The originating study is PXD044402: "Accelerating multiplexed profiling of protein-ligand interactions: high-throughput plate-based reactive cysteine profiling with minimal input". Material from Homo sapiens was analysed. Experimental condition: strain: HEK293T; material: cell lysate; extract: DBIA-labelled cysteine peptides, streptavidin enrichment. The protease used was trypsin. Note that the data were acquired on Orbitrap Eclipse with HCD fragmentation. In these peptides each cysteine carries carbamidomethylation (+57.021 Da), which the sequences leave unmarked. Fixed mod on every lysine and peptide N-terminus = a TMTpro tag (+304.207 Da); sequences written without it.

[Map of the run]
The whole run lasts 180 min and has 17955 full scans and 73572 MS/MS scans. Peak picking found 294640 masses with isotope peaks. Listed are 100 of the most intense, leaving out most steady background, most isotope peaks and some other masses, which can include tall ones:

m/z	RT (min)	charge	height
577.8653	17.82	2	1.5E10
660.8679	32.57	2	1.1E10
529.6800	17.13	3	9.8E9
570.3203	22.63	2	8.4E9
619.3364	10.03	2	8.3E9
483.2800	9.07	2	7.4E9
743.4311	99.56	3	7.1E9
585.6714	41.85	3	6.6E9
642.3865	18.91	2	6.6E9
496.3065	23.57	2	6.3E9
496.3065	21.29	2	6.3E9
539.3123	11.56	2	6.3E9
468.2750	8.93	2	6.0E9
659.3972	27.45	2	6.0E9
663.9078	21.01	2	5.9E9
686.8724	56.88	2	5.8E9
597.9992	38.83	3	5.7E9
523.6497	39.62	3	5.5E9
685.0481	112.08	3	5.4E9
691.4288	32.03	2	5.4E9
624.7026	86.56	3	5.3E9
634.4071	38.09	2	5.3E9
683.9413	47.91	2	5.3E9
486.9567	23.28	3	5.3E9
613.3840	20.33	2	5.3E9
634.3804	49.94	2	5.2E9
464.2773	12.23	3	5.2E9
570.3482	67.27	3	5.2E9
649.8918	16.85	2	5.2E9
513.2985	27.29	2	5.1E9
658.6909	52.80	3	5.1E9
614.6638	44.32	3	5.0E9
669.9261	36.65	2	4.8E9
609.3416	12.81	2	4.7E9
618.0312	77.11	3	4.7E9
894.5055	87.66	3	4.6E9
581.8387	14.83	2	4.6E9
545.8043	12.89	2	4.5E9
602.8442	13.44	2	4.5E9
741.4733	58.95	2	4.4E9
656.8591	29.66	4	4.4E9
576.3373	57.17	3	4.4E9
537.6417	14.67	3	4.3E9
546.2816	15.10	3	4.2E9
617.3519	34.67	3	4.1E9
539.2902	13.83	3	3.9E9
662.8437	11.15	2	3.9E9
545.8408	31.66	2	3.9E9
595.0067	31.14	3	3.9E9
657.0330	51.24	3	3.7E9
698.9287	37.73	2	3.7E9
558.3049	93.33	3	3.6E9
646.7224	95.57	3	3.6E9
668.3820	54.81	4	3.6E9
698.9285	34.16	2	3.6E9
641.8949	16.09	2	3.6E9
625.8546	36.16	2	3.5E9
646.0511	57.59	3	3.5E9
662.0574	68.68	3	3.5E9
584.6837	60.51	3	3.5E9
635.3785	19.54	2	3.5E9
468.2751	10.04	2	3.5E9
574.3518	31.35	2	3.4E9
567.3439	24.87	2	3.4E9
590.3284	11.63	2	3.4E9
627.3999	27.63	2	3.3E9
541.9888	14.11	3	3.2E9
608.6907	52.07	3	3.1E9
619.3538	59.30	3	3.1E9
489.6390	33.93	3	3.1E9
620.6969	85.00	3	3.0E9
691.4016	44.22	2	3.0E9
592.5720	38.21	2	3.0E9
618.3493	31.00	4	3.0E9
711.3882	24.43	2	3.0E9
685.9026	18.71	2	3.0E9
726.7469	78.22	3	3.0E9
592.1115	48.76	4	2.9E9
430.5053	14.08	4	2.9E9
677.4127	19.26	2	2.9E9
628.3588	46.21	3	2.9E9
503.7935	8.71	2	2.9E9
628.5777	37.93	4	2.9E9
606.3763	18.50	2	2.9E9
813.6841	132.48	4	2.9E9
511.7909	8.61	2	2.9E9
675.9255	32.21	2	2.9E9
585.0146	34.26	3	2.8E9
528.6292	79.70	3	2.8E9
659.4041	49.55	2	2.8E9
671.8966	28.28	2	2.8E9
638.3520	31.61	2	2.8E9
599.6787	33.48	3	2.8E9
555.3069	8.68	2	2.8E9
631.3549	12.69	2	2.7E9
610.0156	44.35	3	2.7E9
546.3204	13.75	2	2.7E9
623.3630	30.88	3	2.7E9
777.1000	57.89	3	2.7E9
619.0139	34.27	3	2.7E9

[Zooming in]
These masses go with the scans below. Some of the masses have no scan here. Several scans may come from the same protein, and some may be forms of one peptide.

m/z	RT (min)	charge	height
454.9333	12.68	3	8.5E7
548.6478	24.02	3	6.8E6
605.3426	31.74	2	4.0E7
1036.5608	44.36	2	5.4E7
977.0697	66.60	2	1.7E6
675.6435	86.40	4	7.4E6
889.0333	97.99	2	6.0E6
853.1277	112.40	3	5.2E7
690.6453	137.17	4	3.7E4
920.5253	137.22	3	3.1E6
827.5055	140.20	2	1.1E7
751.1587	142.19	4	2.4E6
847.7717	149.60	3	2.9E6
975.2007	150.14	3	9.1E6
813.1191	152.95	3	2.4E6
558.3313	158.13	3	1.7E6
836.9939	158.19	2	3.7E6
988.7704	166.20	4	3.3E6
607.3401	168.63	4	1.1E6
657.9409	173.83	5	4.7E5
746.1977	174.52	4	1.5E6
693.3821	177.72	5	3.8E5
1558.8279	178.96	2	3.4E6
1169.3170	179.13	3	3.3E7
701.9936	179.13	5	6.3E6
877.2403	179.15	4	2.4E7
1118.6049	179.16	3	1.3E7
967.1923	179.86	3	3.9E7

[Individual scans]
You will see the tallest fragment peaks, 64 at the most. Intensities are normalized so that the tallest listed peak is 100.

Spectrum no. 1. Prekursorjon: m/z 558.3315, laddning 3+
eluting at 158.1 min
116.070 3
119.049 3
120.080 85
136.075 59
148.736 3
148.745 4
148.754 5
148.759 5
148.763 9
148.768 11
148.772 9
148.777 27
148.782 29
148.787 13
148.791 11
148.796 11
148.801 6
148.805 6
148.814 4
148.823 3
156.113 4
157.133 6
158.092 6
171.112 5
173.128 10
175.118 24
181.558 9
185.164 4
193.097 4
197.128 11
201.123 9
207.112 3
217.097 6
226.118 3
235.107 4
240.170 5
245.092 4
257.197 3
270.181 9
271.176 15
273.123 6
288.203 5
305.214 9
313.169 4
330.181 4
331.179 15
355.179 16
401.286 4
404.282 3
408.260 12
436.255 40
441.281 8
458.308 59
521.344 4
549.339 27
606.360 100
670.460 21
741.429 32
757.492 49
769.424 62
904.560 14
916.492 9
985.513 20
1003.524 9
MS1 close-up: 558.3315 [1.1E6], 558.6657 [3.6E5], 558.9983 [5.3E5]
Proposed peptides:
1. MLGYFSLVGLLR (prob. 99%)
From: Eukaryotic translation initiation factor 3 subunit L (EIF3L, Q9Y262)
Fragment matches: 120.080 immonium F | 136.075 immonium Y | 158.092 y1-NH3 | 171.112 internal LG | 173.128 internal SL-CO | 175.118 y1 | 201.123 internal SL | 207.112 internal FS-CO | 217.097 internal FS-H2O | 235.107 internal FS | 270.181 internal LVG | 271.176 y2-NH3 | 288.203 y2 | 305.214 intact tag | 401.286 y3 | 408.260 a1 | 436.255 b1 | 441.281 y4-NH3 | 458.308 y4 | 521.344 a2 | 549.339 b2 | 606.360 b3 | 670.460 y6 | 741.429 a4 | 757.492 y7 | 769.424 b4 | 904.560 y8 | 916.492 b5 | 985.513 b6-H2O | 1003.524 b6

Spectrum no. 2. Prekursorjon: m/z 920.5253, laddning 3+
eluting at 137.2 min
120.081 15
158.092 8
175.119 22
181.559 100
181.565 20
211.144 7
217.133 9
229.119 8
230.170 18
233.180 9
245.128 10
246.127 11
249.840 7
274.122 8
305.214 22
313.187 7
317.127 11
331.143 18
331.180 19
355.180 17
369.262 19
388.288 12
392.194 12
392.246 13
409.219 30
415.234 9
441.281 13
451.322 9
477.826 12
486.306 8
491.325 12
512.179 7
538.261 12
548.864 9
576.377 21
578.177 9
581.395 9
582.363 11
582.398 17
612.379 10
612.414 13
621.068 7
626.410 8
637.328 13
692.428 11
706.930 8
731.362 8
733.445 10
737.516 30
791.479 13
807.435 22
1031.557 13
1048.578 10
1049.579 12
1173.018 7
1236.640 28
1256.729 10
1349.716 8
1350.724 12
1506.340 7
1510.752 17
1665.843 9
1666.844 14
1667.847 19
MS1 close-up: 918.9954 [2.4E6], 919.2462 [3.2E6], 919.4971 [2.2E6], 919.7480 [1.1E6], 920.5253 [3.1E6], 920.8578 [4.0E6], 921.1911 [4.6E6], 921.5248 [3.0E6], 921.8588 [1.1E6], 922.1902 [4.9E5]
Proposed peptides:
1. KPFLGVCLGMQLAVVEFSR (prob. 99%)
From: CTP synthase 1 (CTPS1, P17812)
Fragment matches: 120.081 immonium F | 158.092 y1-NH3 | 175.119 y1 | 305.214 intact tag | 313.187 internal QLA | 317.127 internal GVC | 331.143 internal CLG | 369.262 b1²⁺ | 392.194 y3-NH3 | 409.219 y3 | 415.234 internal PFLG | 491.325 b3²⁺ | 538.261 y4 | 576.377 b5²⁺ | 637.328 y5 | 737.516 b1 | 807.435 y7 | 1031.557 y9-NH3 | 1048.578 y9 | 1049.579 y9+i | 1236.640 y11 | 1349.716 y12 | 1350.724 y12+i | 1665.843 y15 | 1666.844 y15+i | 1667.847 y15+2i

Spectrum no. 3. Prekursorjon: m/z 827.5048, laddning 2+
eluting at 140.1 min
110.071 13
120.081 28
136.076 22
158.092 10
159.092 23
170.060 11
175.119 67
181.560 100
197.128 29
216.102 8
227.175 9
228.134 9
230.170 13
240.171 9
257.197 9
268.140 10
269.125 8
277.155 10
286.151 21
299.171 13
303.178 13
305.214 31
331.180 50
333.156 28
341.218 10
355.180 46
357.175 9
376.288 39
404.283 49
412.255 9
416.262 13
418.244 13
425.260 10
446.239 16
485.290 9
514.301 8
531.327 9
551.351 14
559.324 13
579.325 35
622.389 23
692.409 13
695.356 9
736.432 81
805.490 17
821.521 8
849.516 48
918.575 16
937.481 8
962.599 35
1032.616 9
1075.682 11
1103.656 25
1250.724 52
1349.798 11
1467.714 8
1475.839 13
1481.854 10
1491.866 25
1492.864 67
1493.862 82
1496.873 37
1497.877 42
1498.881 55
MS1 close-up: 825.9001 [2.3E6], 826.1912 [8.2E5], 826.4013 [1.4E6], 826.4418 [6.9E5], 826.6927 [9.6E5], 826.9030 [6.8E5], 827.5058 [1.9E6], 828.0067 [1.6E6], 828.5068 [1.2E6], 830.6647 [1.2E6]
Proposed peptides:
1. VFANILLYIQR (prob. 99%)
From: Eukaryotic translation initiation factor 3 subunit L (EIF3L, Q9Y262)
Fragment matches: 120.081 immonium F | 136.076 immonium Y | 158.092 y1-NH3 | 175.119 y1 | 227.175 internal IL | 228.134 internal NI | 277.155 internal LY | 286.151 y2-NH3 | 299.171 internal ANI | 303.178 y2 | 305.214 intact tag | 333.156 internal FAN | 341.218 internal NIL | 376.288 a1 | 404.283 b1 | 412.255 internal ANIL | 416.262 y3 | 446.239 internal FANI | 551.351 b2 | 579.325 y4 | 622.389 b3 | 692.409 y5 | 736.432 b4 | 805.490 y6 | 821.521 a5 | 849.516 b5 | 918.575 y7 | 962.599 b6 | 1032.616 y8 | 1075.682 b7 | 1103.656 y9 | 1250.724 y10

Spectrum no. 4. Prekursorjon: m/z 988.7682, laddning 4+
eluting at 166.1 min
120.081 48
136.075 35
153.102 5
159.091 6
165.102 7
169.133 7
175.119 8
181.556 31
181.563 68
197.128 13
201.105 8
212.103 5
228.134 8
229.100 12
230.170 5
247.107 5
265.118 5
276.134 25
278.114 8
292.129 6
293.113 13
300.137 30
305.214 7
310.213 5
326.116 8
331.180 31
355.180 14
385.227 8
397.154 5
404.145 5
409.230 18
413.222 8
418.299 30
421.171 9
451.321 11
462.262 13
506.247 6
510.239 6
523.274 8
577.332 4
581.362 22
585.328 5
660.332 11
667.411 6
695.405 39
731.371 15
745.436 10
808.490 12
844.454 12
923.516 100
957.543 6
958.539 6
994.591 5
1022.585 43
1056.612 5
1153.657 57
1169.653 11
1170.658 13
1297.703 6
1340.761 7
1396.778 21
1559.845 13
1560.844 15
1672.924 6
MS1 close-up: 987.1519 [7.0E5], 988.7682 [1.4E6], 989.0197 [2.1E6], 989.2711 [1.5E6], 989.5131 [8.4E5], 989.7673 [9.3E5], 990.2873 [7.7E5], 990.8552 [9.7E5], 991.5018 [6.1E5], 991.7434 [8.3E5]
Proposed peptides:
1. LYNLDVFQYELYN[+0.9840]PMALYGSVPVLLAHNPHR (prob. 50%)
2. LYNLDVFQYELYNPMALYGSVPVLLAHNPHR as its M+1 isotope (prob. 35%)
A deamidated peptide is hard to tell from a heavier isotope of the unmodified one.
From: Neutral alpha-glucosidase AB (GANAB, Q14697)
Fragment matches for the leading candidate: 120.081 immonium F | 136.075 immonium Y | 169.133 internal VP-CO | 175.119 y1 | 197.128 internal VP | 201.105 internal PM-CO | 212.103 internal NP | 228.134 internal NL | 229.100 internal PM | 265.118 internal YE-CO | 276.134 internal FQ | 278.114 internal YN | 292.129 internal QY | 293.113 internal YE | 300.137 internal PMA | 305.214 intact tag | 310.213 internal PVL | 385.227 y10³⁺ | 409.230 y3 | 413.222 internal PMAL | 418.299 b1 | 421.171 internal QYE | 506.247 y4-NH3 | 523.274 y4 | 577.332 y10²⁺ | 581.362 b2 | 660.332 y5 | 667.411 a3 | 695.405 b3 | 731.371 y6 | 808.490 b4 | 844.454 y7 | 923.516 b5 | 957.543 y8 | 958.539 y8+i | 994.591 a6 | 1022.585 b6 | 1056.612 y9 | 1153.657 y10 | 1169.653 b7 | 1170.658 b7+i | 1297.703 b8 | 1396.778 y13 | 1559.845 y14 | 1560.844 y14+i | 1672.924 y15

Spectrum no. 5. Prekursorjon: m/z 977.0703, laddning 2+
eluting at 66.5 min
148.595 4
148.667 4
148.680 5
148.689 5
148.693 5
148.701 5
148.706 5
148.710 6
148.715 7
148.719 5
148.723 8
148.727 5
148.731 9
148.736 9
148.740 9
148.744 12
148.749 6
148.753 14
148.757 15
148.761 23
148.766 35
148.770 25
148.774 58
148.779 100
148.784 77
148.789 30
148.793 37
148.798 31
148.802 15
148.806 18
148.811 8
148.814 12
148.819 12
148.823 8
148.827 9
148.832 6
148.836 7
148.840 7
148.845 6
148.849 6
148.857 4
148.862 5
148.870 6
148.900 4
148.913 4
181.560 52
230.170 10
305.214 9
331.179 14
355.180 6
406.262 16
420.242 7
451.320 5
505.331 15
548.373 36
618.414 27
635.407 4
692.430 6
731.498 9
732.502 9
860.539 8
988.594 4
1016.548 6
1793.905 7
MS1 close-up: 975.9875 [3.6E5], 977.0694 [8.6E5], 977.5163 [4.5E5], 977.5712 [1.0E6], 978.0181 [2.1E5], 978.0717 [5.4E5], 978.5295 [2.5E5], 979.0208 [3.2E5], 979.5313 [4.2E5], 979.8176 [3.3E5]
Proposed peptides:
1. TVIIEQSWGSPK (prob. 90%)
From: 60 kDa heat shock protein, mitochondrial (HSPD1, P10809)
Fragment matches: 305.214 intact tag | 406.262 b1 | 451.320 y1 | 505.331 b2 | 548.373 y2 | 618.414 b3 | 635.407 y3 | 692.430 y4 | 731.498 b4 | 860.539 b5 | 988.594 b6

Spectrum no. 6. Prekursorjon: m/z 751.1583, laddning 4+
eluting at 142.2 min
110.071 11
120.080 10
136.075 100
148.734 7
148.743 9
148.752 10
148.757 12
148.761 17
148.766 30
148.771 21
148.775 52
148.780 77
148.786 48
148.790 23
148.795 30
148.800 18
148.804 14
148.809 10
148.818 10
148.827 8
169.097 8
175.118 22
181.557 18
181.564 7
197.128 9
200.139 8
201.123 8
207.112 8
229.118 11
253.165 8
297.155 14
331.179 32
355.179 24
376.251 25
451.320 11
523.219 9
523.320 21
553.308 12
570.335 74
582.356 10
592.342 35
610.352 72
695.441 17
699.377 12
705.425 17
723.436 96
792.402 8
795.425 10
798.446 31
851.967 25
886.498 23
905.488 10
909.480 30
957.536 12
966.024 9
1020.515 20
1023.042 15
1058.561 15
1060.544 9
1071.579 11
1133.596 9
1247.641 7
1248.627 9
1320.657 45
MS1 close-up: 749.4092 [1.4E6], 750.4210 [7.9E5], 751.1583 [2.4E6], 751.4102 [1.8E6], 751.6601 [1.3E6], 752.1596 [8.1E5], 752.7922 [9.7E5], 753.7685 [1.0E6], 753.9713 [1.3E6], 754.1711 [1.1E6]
Proposed peptides:
1. AFSLYANIDILRPYFDVEPAQVR (prob. 99%)
From: Protein YIPF3 (YIPF3, Q9GZM5)
Fragment matches: 120.080 immonium F | 136.075 immonium Y | 169.097 internal PA | 175.118 y1 | 201.123 internal SL | 229.118 internal ID | 297.155 internal PAQ | 376.251 b1 | 523.219 internal PYFD | 523.320 b2 | 553.308 y5-NH3 | 570.335 y5 | 582.356 a3 | 592.342 b3-H2O | 610.352 b3 | 695.441 a4 | 699.377 y6 | 705.425 b4-H2O | 723.436 b4 | 795.425 y13²⁺ | 798.446 y7 | 851.967 y14²⁺ | 886.498 b5 | 909.480 y15²⁺ | 957.536 b6 | 966.024 y16²⁺ | 1023.042 y17²⁺ | 1058.561 y18²⁺ | 1060.544 y9 | 1071.579 b7 | 1320.657 y11

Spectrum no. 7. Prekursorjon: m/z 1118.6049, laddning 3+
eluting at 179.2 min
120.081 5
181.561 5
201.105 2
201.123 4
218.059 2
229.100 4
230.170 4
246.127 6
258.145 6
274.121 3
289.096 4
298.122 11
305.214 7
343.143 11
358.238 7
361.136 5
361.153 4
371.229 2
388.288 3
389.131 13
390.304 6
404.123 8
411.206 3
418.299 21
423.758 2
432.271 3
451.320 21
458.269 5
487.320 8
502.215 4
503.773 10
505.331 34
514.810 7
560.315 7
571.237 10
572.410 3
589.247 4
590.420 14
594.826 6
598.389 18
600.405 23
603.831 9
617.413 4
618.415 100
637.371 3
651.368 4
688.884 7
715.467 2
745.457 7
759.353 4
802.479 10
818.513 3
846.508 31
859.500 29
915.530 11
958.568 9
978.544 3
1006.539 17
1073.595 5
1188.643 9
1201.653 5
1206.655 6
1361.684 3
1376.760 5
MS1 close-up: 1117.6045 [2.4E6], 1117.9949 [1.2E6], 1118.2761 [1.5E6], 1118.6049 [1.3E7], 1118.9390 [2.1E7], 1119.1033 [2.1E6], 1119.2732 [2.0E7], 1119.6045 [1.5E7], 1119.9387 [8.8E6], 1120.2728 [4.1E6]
Proposed peptides:
1. ISIPMCLSLGLVGLSFCGADVGGFFK (prob. 99%)
From: Neutral alpha-glucosidase AB (GANAB, Q14697)
Fragment matches: 120.081 immonium F | 201.105 internal PM-CO | 201.123 internal SI | 218.059 internal CG | 229.100 internal PM | 246.127 internal CL-CO | 258.145 internal SLG | 274.121 internal CL | 289.096 internal CGA | 305.214 intact tag | 343.143 internal CLS-H2O | 361.153 internal CLS | 371.229 internal LSLG | 389.131 internal PMC | 390.304 a1 | 404.123 internal CGAD | 418.299 b1 | 451.320 y1 | 487.320 b2-H2O | 502.215 internal IPMC | 505.331 b2 | 589.247 internal PMCLS | 590.420 a3 | 598.389 y2 | 600.405 b3-H2O | 618.415 b3 | 715.467 b4 | 745.457 y3 | 802.479 y4 | 818.513 a5 | 846.508 b5 | 859.500 y5 | 958.568 y6 | 978.544 a6 | 1006.539 b6 | 1073.595 y7 | 1188.643 b8-H2O | 1201.653 y9 | 1206.655 b8 | 1361.684 y10 | 1376.760 b10

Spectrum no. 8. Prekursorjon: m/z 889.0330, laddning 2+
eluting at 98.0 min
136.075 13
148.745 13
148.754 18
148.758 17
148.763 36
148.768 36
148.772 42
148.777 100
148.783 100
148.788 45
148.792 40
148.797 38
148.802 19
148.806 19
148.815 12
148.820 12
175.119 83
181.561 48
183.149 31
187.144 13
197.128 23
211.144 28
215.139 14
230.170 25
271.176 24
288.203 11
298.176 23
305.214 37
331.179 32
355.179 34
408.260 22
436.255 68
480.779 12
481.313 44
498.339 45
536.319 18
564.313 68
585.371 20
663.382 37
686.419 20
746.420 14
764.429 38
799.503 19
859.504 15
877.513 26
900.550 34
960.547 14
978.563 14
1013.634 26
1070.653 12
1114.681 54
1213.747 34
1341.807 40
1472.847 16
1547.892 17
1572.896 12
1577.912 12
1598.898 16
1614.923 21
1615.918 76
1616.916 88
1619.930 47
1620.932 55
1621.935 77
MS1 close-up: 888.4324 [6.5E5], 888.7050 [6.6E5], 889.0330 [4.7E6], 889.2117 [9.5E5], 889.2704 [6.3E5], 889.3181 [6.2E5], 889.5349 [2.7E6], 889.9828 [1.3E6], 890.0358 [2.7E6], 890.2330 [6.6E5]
Proposed peptides:
1. MQVTITLTSPIIR (prob. 99%)
From: Zinc finger RNA-binding protein (ZFR, Q96KR1)
Fragment matches: 175.119 y1 | 271.176 y2-NH3 | 288.203 y2 | 298.176 internal SPI | 305.214 intact tag | 408.260 a1 | 436.255 b1 | 481.313 y4-NH3 | 498.339 y4 | 536.319 a2 | 564.313 b2 | 585.371 y5 | 663.382 b3 | 686.419 y6 | 746.420 b4-H2O | 764.429 b4 | 799.503 y7 | 859.504 b5-H2O | 877.513 b5 | 900.550 y8 | 960.547 b6-H2O | 978.563 b6 | 1013.634 y9 | 1114.681 y10 | 1213.747 y11 | 1341.807 y12 | 1472.847 b11-NH3

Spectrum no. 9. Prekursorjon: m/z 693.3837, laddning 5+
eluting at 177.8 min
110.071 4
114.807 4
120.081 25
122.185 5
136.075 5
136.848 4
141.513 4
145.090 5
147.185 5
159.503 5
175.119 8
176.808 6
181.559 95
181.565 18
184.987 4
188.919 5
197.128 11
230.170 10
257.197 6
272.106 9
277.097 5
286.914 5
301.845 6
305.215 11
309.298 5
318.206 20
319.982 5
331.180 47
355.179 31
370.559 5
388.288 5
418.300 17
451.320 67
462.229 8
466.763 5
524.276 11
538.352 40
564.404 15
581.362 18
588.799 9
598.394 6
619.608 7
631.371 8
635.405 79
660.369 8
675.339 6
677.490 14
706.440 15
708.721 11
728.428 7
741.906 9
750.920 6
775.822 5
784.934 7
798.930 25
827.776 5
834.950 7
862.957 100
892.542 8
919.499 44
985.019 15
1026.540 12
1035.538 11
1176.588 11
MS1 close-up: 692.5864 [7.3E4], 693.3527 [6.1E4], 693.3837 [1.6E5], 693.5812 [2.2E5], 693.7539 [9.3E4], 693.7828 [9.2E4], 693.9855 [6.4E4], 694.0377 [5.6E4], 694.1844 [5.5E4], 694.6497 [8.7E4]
Proposed peptides:
1. IYFPIRDSWNAGIMTVMSALSVAPSK (prob. 99%)
From: MICOS complex subunit MIC13 (MICOS13, Q5XKP0)
Fragment matches: 120.081 immonium F | 136.075 immonium Y | 305.215 intact tag | 318.206 y3²⁺ | 418.300 b1 | 451.320 y1 | 538.352 y2 | 581.362 b2 | 635.405 y3 | 706.440 y4 | 728.428 b3 | 741.906 b9²⁺ | 798.930 b10²⁺ | 862.957 b12²⁺ | 892.542 y6 | 919.499 b13²⁺ | 985.019 b14²⁺ | 1026.540 b15-H2O²⁺ | 1035.538 b15²⁺ | 1176.588 y20-NH3²⁺

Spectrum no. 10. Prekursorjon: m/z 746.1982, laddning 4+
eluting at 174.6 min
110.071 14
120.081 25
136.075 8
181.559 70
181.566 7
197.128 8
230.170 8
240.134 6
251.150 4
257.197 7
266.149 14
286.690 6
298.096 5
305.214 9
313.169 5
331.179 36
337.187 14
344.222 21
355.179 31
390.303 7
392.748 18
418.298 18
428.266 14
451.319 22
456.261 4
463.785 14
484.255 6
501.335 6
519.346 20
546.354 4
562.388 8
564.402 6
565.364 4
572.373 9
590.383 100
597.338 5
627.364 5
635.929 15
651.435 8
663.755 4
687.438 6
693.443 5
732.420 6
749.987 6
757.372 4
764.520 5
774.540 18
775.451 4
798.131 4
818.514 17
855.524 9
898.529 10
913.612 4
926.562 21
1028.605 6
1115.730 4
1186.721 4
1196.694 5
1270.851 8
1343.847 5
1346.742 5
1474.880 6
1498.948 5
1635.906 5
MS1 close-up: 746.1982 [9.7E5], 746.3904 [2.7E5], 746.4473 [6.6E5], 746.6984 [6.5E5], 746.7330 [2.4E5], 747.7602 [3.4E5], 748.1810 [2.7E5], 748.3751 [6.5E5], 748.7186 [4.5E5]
Proposed peptides:
1. LTAPPAAFLCHLDNLLRPLLK (prob. 99%)
From: Non-homologous end-joining factor 1 (NHEJ1, Q9H9Q4)
Fragment matches: 110.071 immonium H | 120.081 immonium F | 240.134 internal PAA | 251.150 internal HL | 266.149 internal APP | 298.096 internal CH | 305.214 intact tag | 337.187 internal APPA | 390.303 a1 | 418.298 b1 | 451.319 y1 | 484.255 internal PPAAF | 501.335 b2-H2O | 519.346 b2 | 562.388 a3 | 564.402 y2 | 572.373 b3-H2O | 590.383 b3 | 597.338 internal PPAAFL | 635.929 y8²⁺ | 687.438 b4 | 693.443 y9²⁺ | 749.987 y10²⁺ | 774.540 y4 | 798.131 y18³⁺ | 818.514 y11²⁺ | 855.524 b6 | 898.529 y12²⁺ | 913.612 y5-NH3 | 926.562 b7 | 1028.605 y14²⁺ | 1186.721 b9 | 1196.694 y18²⁺ | 1270.851 y8 | 1346.742 b10

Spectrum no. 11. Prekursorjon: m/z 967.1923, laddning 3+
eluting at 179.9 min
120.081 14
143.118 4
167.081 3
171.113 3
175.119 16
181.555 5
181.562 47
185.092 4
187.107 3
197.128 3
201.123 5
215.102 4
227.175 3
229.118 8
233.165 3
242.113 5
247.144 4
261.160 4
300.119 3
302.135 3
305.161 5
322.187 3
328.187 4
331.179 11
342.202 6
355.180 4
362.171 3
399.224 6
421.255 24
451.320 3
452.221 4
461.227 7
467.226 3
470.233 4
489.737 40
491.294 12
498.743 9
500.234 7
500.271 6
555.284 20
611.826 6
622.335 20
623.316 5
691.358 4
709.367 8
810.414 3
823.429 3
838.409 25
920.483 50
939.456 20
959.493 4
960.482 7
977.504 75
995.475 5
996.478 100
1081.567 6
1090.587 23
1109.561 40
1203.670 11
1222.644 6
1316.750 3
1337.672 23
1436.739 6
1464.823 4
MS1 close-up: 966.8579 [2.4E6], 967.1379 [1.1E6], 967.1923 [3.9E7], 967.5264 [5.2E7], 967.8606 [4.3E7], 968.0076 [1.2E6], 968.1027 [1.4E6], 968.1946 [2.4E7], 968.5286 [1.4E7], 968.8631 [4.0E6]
Proposed peptides:
1. WMSETGIIDVFLLLGPSISDVFR (prob. 99%)
From: Neutral alpha-glucosidase AB (GANAB, Q14697)
Fragment matches: 120.081 immonium F | 143.118 internal GI-CO | 167.081 internal PS-H2O | 171.113 internal GI | 175.119 y1 | 185.092 internal PS | 187.107 internal DV-CO | 201.123 internal SI | 215.102 internal DV | 227.175 internal II | 229.118 internal ID | 233.165 internal FL-CO | 242.113 internal GPS | 247.144 internal VF | 261.160 internal FL | 302.135 internal SDV | 305.161 y2-NH3 | 322.187 y2 | 328.187 internal IDV | 342.202 internal IID | 362.171 internal DVF | 399.224 internal GIID | 421.255 y3 | 491.294 b1 | 500.234 internal PSISD | 622.335 b2 | 623.316 y5 | 691.358 b3-H2O | 709.367 b3 | 810.414 a4 | 823.429 y7 | 838.409 b4 | 920.483 y8 | 939.456 b5 | 959.493 y9-H2O | 960.482 y9-NH3 | 977.504 y9 | 996.478 b6 | 1081.567 a7 | 1090.587 y10 | 1109.561 b7 | 1203.670 y11 | 1222.644 b8 | 1316.750 y12 | 1337.672 b9 | 1436.739 b10

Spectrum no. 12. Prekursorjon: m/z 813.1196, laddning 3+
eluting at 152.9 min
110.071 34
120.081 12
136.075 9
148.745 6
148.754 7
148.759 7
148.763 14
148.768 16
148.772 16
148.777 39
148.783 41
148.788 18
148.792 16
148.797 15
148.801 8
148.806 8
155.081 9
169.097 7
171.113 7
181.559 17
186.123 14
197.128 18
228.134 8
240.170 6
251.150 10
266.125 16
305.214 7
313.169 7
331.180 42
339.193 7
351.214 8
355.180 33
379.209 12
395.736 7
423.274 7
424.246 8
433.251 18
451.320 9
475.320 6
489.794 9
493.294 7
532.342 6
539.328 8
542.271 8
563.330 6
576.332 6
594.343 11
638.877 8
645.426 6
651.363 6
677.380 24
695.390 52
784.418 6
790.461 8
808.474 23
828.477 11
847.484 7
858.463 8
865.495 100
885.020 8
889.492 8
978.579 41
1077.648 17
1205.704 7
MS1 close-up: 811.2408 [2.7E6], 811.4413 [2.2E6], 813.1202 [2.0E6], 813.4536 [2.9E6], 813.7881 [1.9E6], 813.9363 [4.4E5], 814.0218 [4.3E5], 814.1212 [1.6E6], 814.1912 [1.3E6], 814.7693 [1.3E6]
Proposed peptides:
1. STTTIGLVQALGAHLYQNVF (prob. 90%)
From: C-1-tetrahydrofolate synthase, cytoplasmic (MTHFD1, P11586)
Fragment matches: 110.071 immonium H | 120.081 immonium F | 136.075 immonium Y | 266.125 internal GAH | 305.214 intact tag | 379.209 internal LGAH | 493.294 b2 | 542.271 internal HLYQ | 576.332 b3-H2O | 594.343 b3 | 677.380 b4-H2O | 695.390 b4 | 790.461 b5-H2O | 808.474 b5 | 847.484 b6-H2O | 865.495 b6 | 978.579 b7 | 1077.648 b8 | 1205.704 b9

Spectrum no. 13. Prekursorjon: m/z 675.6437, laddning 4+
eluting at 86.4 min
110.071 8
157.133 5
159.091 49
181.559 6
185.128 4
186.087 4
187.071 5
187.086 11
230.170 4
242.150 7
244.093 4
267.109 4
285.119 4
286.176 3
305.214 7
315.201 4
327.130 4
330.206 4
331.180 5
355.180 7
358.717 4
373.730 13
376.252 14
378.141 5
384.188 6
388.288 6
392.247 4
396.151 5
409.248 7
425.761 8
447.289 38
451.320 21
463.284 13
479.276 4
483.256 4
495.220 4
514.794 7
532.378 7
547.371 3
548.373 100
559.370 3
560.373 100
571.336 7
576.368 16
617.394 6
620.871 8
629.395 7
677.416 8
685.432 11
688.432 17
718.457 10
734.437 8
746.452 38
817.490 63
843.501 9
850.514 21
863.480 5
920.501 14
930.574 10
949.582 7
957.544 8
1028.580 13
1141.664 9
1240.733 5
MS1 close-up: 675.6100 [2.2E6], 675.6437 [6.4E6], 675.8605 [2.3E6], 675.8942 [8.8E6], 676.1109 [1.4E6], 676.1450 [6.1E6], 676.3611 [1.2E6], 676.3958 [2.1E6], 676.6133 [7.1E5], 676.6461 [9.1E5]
Proposed peptides:
1. AALWALQGGTSVVIANGTHPK (prob. 99%)
From: Delta-1-pyrroline-5-carboxylate synthase (ALDH18A1, P54886)
Fragment matches: 110.071 immonium H | 157.133 internal AL-CO | 159.091 immonium W | 185.128 internal AL | 186.087 internal QG | 242.150 internal LQ | 286.176 internal SVV | 305.214 intact tag | 376.252 b1 | 447.289 b2 | 451.320 y1 | 479.276 y6²⁺ | 514.794 y7²⁺ | 532.378 a3 | 548.373 y2 | 560.373 b3 | 571.336 y8²⁺ | 620.871 y9²⁺ | 685.432 y3 | 718.457 a4 | 746.452 b4 | 817.490 b5 | 843.501 y5 | 930.574 b6 | 957.544 y6 | 1028.580 y7 | 1141.664 y8 | 1240.733 y9

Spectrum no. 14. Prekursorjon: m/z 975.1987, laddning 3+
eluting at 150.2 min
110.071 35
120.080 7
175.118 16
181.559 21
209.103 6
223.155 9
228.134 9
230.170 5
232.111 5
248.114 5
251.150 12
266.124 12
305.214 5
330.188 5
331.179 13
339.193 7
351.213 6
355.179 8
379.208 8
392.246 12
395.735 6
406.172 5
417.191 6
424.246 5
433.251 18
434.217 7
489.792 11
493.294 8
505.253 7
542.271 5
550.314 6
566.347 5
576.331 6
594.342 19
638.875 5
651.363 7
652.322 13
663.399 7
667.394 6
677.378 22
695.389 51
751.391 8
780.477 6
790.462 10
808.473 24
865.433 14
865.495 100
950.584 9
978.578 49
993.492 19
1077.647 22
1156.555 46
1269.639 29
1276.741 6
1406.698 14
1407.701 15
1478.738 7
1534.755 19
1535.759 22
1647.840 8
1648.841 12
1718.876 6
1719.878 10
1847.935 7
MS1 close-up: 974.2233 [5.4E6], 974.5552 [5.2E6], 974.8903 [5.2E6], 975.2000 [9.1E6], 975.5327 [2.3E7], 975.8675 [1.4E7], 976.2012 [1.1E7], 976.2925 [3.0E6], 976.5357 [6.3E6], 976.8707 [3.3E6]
Compared with scan 12, the neutral mass is about 486.24 Da heavier. Shared peaks include scan 12's b2, b3, b4, b5, b6, b7 and b8.
Proposed peptides:
1. STTTIGLVQALGAHLYQNVFACVR (prob. 99%)
From: C-1-tetrahydrofolate synthase, cytoplasmic (MTHFD1, P11586)
Fragment matches: 110.071 immonium H | 120.080 immonium F | 175.118 y1 | 209.103 internal AH | 223.155 internal HL-CO | 228.134 internal VQ | 251.150 internal HL | 266.124 internal GAH | 305.214 intact tag | 379.208 internal LGAH | 392.246 b1 | 406.172 internal YQN | 417.191 y3-NH3 | 434.217 y3 | 493.294 b2 | 505.253 y4 | 542.271 internal HLYQ | 566.347 a3 | 576.331 b3-H2O | 594.342 b3 | 652.322 y5 | 667.394 a4 | 677.378 b4-H2O | 695.389 b4 | 751.391 y6 | 780.477 a5 | 790.462 b5-H2O | 808.473 b5 | 865.433 y7 | 865.495 b6 | 950.584 a7 | 978.578 b7 | 993.492 y8 | 1077.647 b8 | 1156.555 y9 | 1269.639 y10 | 1276.741 b10 | 1406.698 y11 | 1407.701 y11+i | 1534.755 y13 | 1535.759 y13+i | 1647.840 y14 | 1648.841 y14+i | 1718.876 y15 | 1719.878 y15+i

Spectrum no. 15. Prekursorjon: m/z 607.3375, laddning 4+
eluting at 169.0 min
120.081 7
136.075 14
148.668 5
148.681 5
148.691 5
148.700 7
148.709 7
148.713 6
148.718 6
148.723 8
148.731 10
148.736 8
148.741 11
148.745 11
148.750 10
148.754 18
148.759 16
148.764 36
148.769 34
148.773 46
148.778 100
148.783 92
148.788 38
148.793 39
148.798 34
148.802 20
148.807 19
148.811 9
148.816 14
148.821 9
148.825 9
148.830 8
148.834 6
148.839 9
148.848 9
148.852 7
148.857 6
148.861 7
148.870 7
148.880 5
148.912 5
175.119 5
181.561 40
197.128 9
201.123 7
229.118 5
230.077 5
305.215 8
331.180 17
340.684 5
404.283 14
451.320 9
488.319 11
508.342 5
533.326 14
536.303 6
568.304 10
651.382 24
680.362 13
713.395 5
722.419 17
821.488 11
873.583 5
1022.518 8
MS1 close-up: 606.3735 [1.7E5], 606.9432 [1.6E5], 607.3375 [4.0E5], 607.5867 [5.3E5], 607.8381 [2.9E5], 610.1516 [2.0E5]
Proposed peptides:
1. VEM[+15.9949]LDNLLDIEVAYSLLR (prob. 90%)
From: Poly [ADP-ribose] polymerase 1 (PARP1, P09874)
Fragment matches: 136.075 immonium Y | 175.119 y1 | 305.215 intact tag | 404.283 b1 | 488.319 y4 | 533.326 b2 | 651.382 y5 | 680.362 b3 | 722.419 y6 | 821.488 y7 | 1022.518 b6

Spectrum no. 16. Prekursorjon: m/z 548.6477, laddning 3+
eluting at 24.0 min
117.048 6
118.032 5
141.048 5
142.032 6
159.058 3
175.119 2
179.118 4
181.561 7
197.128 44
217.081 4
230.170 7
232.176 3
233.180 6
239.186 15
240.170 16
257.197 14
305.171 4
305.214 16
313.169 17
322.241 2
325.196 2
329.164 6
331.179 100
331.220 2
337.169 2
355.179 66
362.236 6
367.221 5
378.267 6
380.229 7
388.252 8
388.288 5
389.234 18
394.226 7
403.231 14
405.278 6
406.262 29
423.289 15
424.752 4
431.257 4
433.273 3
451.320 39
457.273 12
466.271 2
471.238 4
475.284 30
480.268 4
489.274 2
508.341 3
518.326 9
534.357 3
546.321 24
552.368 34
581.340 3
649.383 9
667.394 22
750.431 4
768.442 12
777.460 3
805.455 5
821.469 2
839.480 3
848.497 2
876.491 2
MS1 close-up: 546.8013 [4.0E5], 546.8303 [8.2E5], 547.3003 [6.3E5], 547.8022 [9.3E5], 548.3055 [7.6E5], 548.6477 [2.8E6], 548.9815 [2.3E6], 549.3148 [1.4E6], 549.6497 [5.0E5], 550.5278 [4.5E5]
Proposed peptides:
1. GASTRAEDTK (prob. 85%)
From: Fibrous sheath-interacting protein 2 (FSIP2, Q5CZC0)
Fragment matches: 305.214 intact tag | 325.196 y3-H2O²⁺ | 362.236 b1 | 380.229 b5-H2O²⁺ | 389.234 b5²⁺ | 405.278 a2 | 424.752 b6²⁺ | 433.273 b2 | 451.320 y1 | 480.268 b7-H2O²⁺ | 489.274 b7²⁺ | 534.357 y2-H2O | 552.368 y2 | 649.383 y3-H2O | 667.394 y3 | 777.460 b5 | 848.497 b6

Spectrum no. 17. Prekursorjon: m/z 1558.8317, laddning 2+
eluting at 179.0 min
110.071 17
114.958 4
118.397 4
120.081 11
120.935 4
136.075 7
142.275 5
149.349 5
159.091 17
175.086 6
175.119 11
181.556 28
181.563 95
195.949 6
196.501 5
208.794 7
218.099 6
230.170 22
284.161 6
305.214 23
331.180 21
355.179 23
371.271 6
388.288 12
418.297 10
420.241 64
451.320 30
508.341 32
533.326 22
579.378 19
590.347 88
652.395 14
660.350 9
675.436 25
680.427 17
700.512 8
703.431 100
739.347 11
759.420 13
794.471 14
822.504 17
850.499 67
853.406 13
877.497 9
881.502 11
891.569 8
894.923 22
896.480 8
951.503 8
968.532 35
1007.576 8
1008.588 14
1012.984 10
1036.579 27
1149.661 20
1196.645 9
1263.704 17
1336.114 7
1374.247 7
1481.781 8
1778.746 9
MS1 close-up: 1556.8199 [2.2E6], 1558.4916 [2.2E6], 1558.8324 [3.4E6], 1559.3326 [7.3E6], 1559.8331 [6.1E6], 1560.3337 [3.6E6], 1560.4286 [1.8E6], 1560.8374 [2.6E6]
Proposed peptides:
1. DLGIFWLNAAETWVDISSNTAGK (prob. 99%)
From: Neutral alpha-glucosidase AB (GANAB, Q14697)
Fragment matches: 120.081 immonium F | 159.091 immonium W | 305.214 intact tag | 420.241 b1 | 451.320 y1 | 508.341 y2 | 533.326 b2 | 579.378 y3 | 590.347 b3 | 675.436 a4 | 680.427 y4 | 703.431 b4 | 794.471 y5 | 822.504 a5 | 850.499 b5 | 881.502 y6 | 951.503 y7-NH3 | 968.532 y7 | 1008.588 a6 | 1036.579 b6 | 1149.661 b7 | 1196.645 y9 | 1263.704 b8 | 1481.781 y11

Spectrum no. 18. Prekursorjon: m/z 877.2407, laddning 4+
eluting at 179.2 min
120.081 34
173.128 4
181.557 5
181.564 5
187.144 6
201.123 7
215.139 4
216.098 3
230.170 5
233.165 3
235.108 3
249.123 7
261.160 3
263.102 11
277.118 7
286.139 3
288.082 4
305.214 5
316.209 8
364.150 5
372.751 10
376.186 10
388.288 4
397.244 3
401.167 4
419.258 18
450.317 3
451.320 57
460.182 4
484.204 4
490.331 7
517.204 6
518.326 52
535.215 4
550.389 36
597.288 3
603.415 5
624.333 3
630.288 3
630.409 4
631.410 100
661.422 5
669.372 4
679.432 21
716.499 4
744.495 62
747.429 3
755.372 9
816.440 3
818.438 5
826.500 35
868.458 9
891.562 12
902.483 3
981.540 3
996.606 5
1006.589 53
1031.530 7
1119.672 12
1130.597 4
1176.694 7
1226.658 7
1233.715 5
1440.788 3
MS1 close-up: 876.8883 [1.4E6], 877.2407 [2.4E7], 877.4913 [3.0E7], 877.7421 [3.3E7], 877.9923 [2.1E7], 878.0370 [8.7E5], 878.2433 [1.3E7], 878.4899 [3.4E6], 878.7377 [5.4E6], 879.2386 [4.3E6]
Proposed peptides:
1. NVLIFDLGGGTFDVSILTIDDGIFEVK (prob. 99%)
From: Heat shock 70 kDa protein 1A (HSPA1A, P0DMV8)
Fragment matches: 120.081 immonium F | 173.128 internal SI-CO | 187.144 internal LT-CO | 201.123 internal SI | 215.139 internal LT | 216.098 internal GGT | 233.165 internal IF-CO | 235.108 internal FD-CO | 249.123 internal TF | 261.160 internal IF | 263.102 internal FD | 277.118 internal FE | 286.139 internal DLG | 288.082 internal DDG | 305.214 intact tag | 364.150 internal TFD | 376.186 internal IFD | 401.167 internal IDDG | 419.258 b1 | 451.320 y1 | 490.331 a2 | 518.326 b2 | 550.389 y2 | 603.415 a3 | 631.410 b3 | 661.422 y3-H2O | 679.432 y3 | 716.499 a4 | 744.495 b4 | 826.500 y4 | 891.562 b5 | 996.606 y6 | 1006.589 b6 | 1119.672 b7 | 1176.694 b8 | 1226.658 y8 | 1233.715 b9 | 1440.788 y10

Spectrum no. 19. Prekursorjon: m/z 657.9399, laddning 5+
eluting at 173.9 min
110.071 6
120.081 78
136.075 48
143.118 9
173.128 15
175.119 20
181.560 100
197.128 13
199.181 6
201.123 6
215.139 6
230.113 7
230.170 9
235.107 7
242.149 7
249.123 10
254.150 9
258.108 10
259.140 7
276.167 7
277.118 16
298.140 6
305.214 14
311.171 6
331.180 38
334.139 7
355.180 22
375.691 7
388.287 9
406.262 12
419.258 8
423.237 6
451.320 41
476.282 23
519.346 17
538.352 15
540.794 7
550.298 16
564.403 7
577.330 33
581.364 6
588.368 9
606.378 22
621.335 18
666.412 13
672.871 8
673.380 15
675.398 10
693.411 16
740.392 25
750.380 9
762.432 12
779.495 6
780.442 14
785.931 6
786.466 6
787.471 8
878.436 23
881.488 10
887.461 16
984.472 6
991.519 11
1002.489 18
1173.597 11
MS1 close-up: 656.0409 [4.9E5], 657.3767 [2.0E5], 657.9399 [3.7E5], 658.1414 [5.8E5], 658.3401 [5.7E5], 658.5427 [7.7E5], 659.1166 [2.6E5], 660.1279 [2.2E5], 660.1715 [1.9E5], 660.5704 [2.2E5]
Proposed peptides:
1. TLSSSTQATLEIDSLFEGVDFYTSITR (prob. 55%)
2. TLSSSTQASLEIDSLFEGIDFYTSITR (prob. 35%)
The evidence is split between these peptides.
Fragment matches for the leading candidate: 120.081 immonium F | 136.075 immonium Y | 173.128 internal LS-CO | 175.119 y1 | 197.128 internal TL-H2O | 201.123 internal LS | 215.139 internal TL | 230.113 internal TQ | 249.123 internal FE-CO | 259.140 y2-NH3 | 276.167 y2 | 277.118 internal FE | 305.214 intact tag | 334.139 internal FEG | 406.262 b1 | 476.282 y4 | 519.346 b2 | 577.330 y5 | 588.368 b3-H2O | 606.378 b3 | 675.398 b4-H2O | 693.411 b4 | 740.392 y6 | 762.432 b5-H2O | 780.442 b5 | 881.488 b6 | 887.461 y7 | 984.472 y8-H2O | 1002.489 y8

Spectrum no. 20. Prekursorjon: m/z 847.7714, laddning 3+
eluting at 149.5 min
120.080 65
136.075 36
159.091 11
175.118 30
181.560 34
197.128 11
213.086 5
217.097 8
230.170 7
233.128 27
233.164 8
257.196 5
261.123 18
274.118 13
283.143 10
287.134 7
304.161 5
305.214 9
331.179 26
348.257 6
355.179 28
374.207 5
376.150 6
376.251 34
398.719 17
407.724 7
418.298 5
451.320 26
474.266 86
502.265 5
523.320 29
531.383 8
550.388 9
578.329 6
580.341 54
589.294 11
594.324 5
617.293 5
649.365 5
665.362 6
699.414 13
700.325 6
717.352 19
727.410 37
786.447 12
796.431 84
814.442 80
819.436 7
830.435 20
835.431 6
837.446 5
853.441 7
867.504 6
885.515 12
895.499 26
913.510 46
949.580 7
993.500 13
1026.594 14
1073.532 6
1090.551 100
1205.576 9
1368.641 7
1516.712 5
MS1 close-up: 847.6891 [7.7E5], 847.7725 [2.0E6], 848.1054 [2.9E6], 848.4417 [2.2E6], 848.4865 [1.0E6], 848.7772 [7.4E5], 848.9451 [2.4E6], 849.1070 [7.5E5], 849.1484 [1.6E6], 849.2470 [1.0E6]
Proposed peptides:
1. AFGFSVIFYDPYLQDGIER (prob. 99%)
From: C-terminal-binding protein 2 (CTBP2, P56545)
Fragment matches: 120.080 immonium F | 136.075 immonium Y | 175.118 y1 | 213.086 internal DP | 233.128 internal PY-CO | 261.123 internal PY | 287.134 y2-NH3 | 304.161 y2 | 305.214 intact tag | 348.257 a1 | 374.207 internal PYL | 376.150 internal YDP | 376.251 b1 | 474.266 y4 | 502.265 internal PYLQ | 523.320 b2 | 580.341 b3 | 589.294 y5 | 617.293 internal PYLQD | 699.414 a4 | 700.325 y6-NH3 | 717.352 y6 | 727.410 b4 | 786.447 a5 | 796.431 b5-H2O | 814.442 b5 | 830.435 y7 | 885.515 a6 | 895.499 b6-H2O | 913.510 b6 | 993.500 y8 | 1026.594 b7 | 1073.532 y9-NH3 | 1090.551 y9 | 1205.576 y10 | 1368.641 y11

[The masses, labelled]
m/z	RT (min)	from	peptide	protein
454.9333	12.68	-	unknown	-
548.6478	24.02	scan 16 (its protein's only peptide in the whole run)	GASTRAEDTK	FSIP2 (rests on one peptide)
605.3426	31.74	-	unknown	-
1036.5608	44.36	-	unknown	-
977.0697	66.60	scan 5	TVIIEQSWGSPK	HSPD1
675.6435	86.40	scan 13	AALWALQGGTSVVIANGTHPK	ALDH18A1
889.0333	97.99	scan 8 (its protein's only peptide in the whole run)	MQVTITLTSPIIR	ZFR (rests on one peptide)
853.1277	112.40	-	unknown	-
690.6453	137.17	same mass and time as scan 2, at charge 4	KPFLGVCLGMQLAVVEFSR	CTPS1
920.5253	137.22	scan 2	KPFLGVCLGMQLAVVEFSR	CTPS1
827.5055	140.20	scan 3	VFANILLYIQR	EIF3L
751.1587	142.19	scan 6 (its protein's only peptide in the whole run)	AFSLYANIDILRPYFDVEPAQVR	YIPF3 (rests on one peptide)
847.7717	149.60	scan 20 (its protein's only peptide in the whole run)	AFGFSVIFYDPYLQDGIER	CTBP2 (rests on one peptide)
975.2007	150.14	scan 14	STTTIGLVQALGAHLYQNVFACVR	MTHFD1
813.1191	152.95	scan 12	STTTIGLVQALGAHLYQNVF	MTHFD1
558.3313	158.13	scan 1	MLGYFSLVGLLR	EIF3L
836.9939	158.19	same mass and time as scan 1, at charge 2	MLGYFSLVGLLR	EIF3L
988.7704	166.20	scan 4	LYNLDVFQYELYN[+0.9840]PMALYGSVPVLLAHNPHR (uncertain)	GANAB
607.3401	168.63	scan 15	VEM[+15.9949]LDNLLDIEVAYSLLR	PARP1
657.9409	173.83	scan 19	TLSSSTQATLEIDSLFEGVDFYTSITR (uncertain)	-
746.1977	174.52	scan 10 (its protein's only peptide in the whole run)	LTAPPAAFLCHLDNLLRPLLK	NHEJ1 (rests on one peptide)
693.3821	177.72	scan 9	IYFPIRDSWNAGIMTVMSALSVAPSK	MICOS13
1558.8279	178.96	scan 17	DLGIFWLNAAETWVDISSNTAGK	GANAB
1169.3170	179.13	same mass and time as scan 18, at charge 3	NVLIFDLGGGTFDVSILTIDDGIFEVK	HSPA1A
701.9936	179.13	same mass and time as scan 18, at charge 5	NVLIFDLGGGTFDVSILTIDDGIFEVK	HSPA1A
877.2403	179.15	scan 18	NVLIFDLGGGTFDVSILTIDDGIFEVK	HSPA1A
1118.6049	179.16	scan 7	ISIPMCLSLGLVGLSFCGADVGGFFK	GANAB
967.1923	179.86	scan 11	WMSETGIIDVFLLLGPSISDVFR	GANAB

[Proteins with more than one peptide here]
- Scans 1 and 3: 2 peptides of Eukaryotic translation initiation factor 3 subunit L (EIF3L, Q9Y262). These scans cover residues 268-279 and 335-345 of its 564 residues.
- Scans 4, 7, 11 and 17: 4 peptides of Neutral alpha-glucosidase AB (GANAB, Q14697). These scans cover residues 279-332, 355-377 and 628-653 of its 944 residues.
- Scans 12 and 14: 2 peptides of C-1-tetrahydrofolate synthase, cytoplasmic (MTHFD1, P11586). These scans cover residues 387-410 of its 935 residues.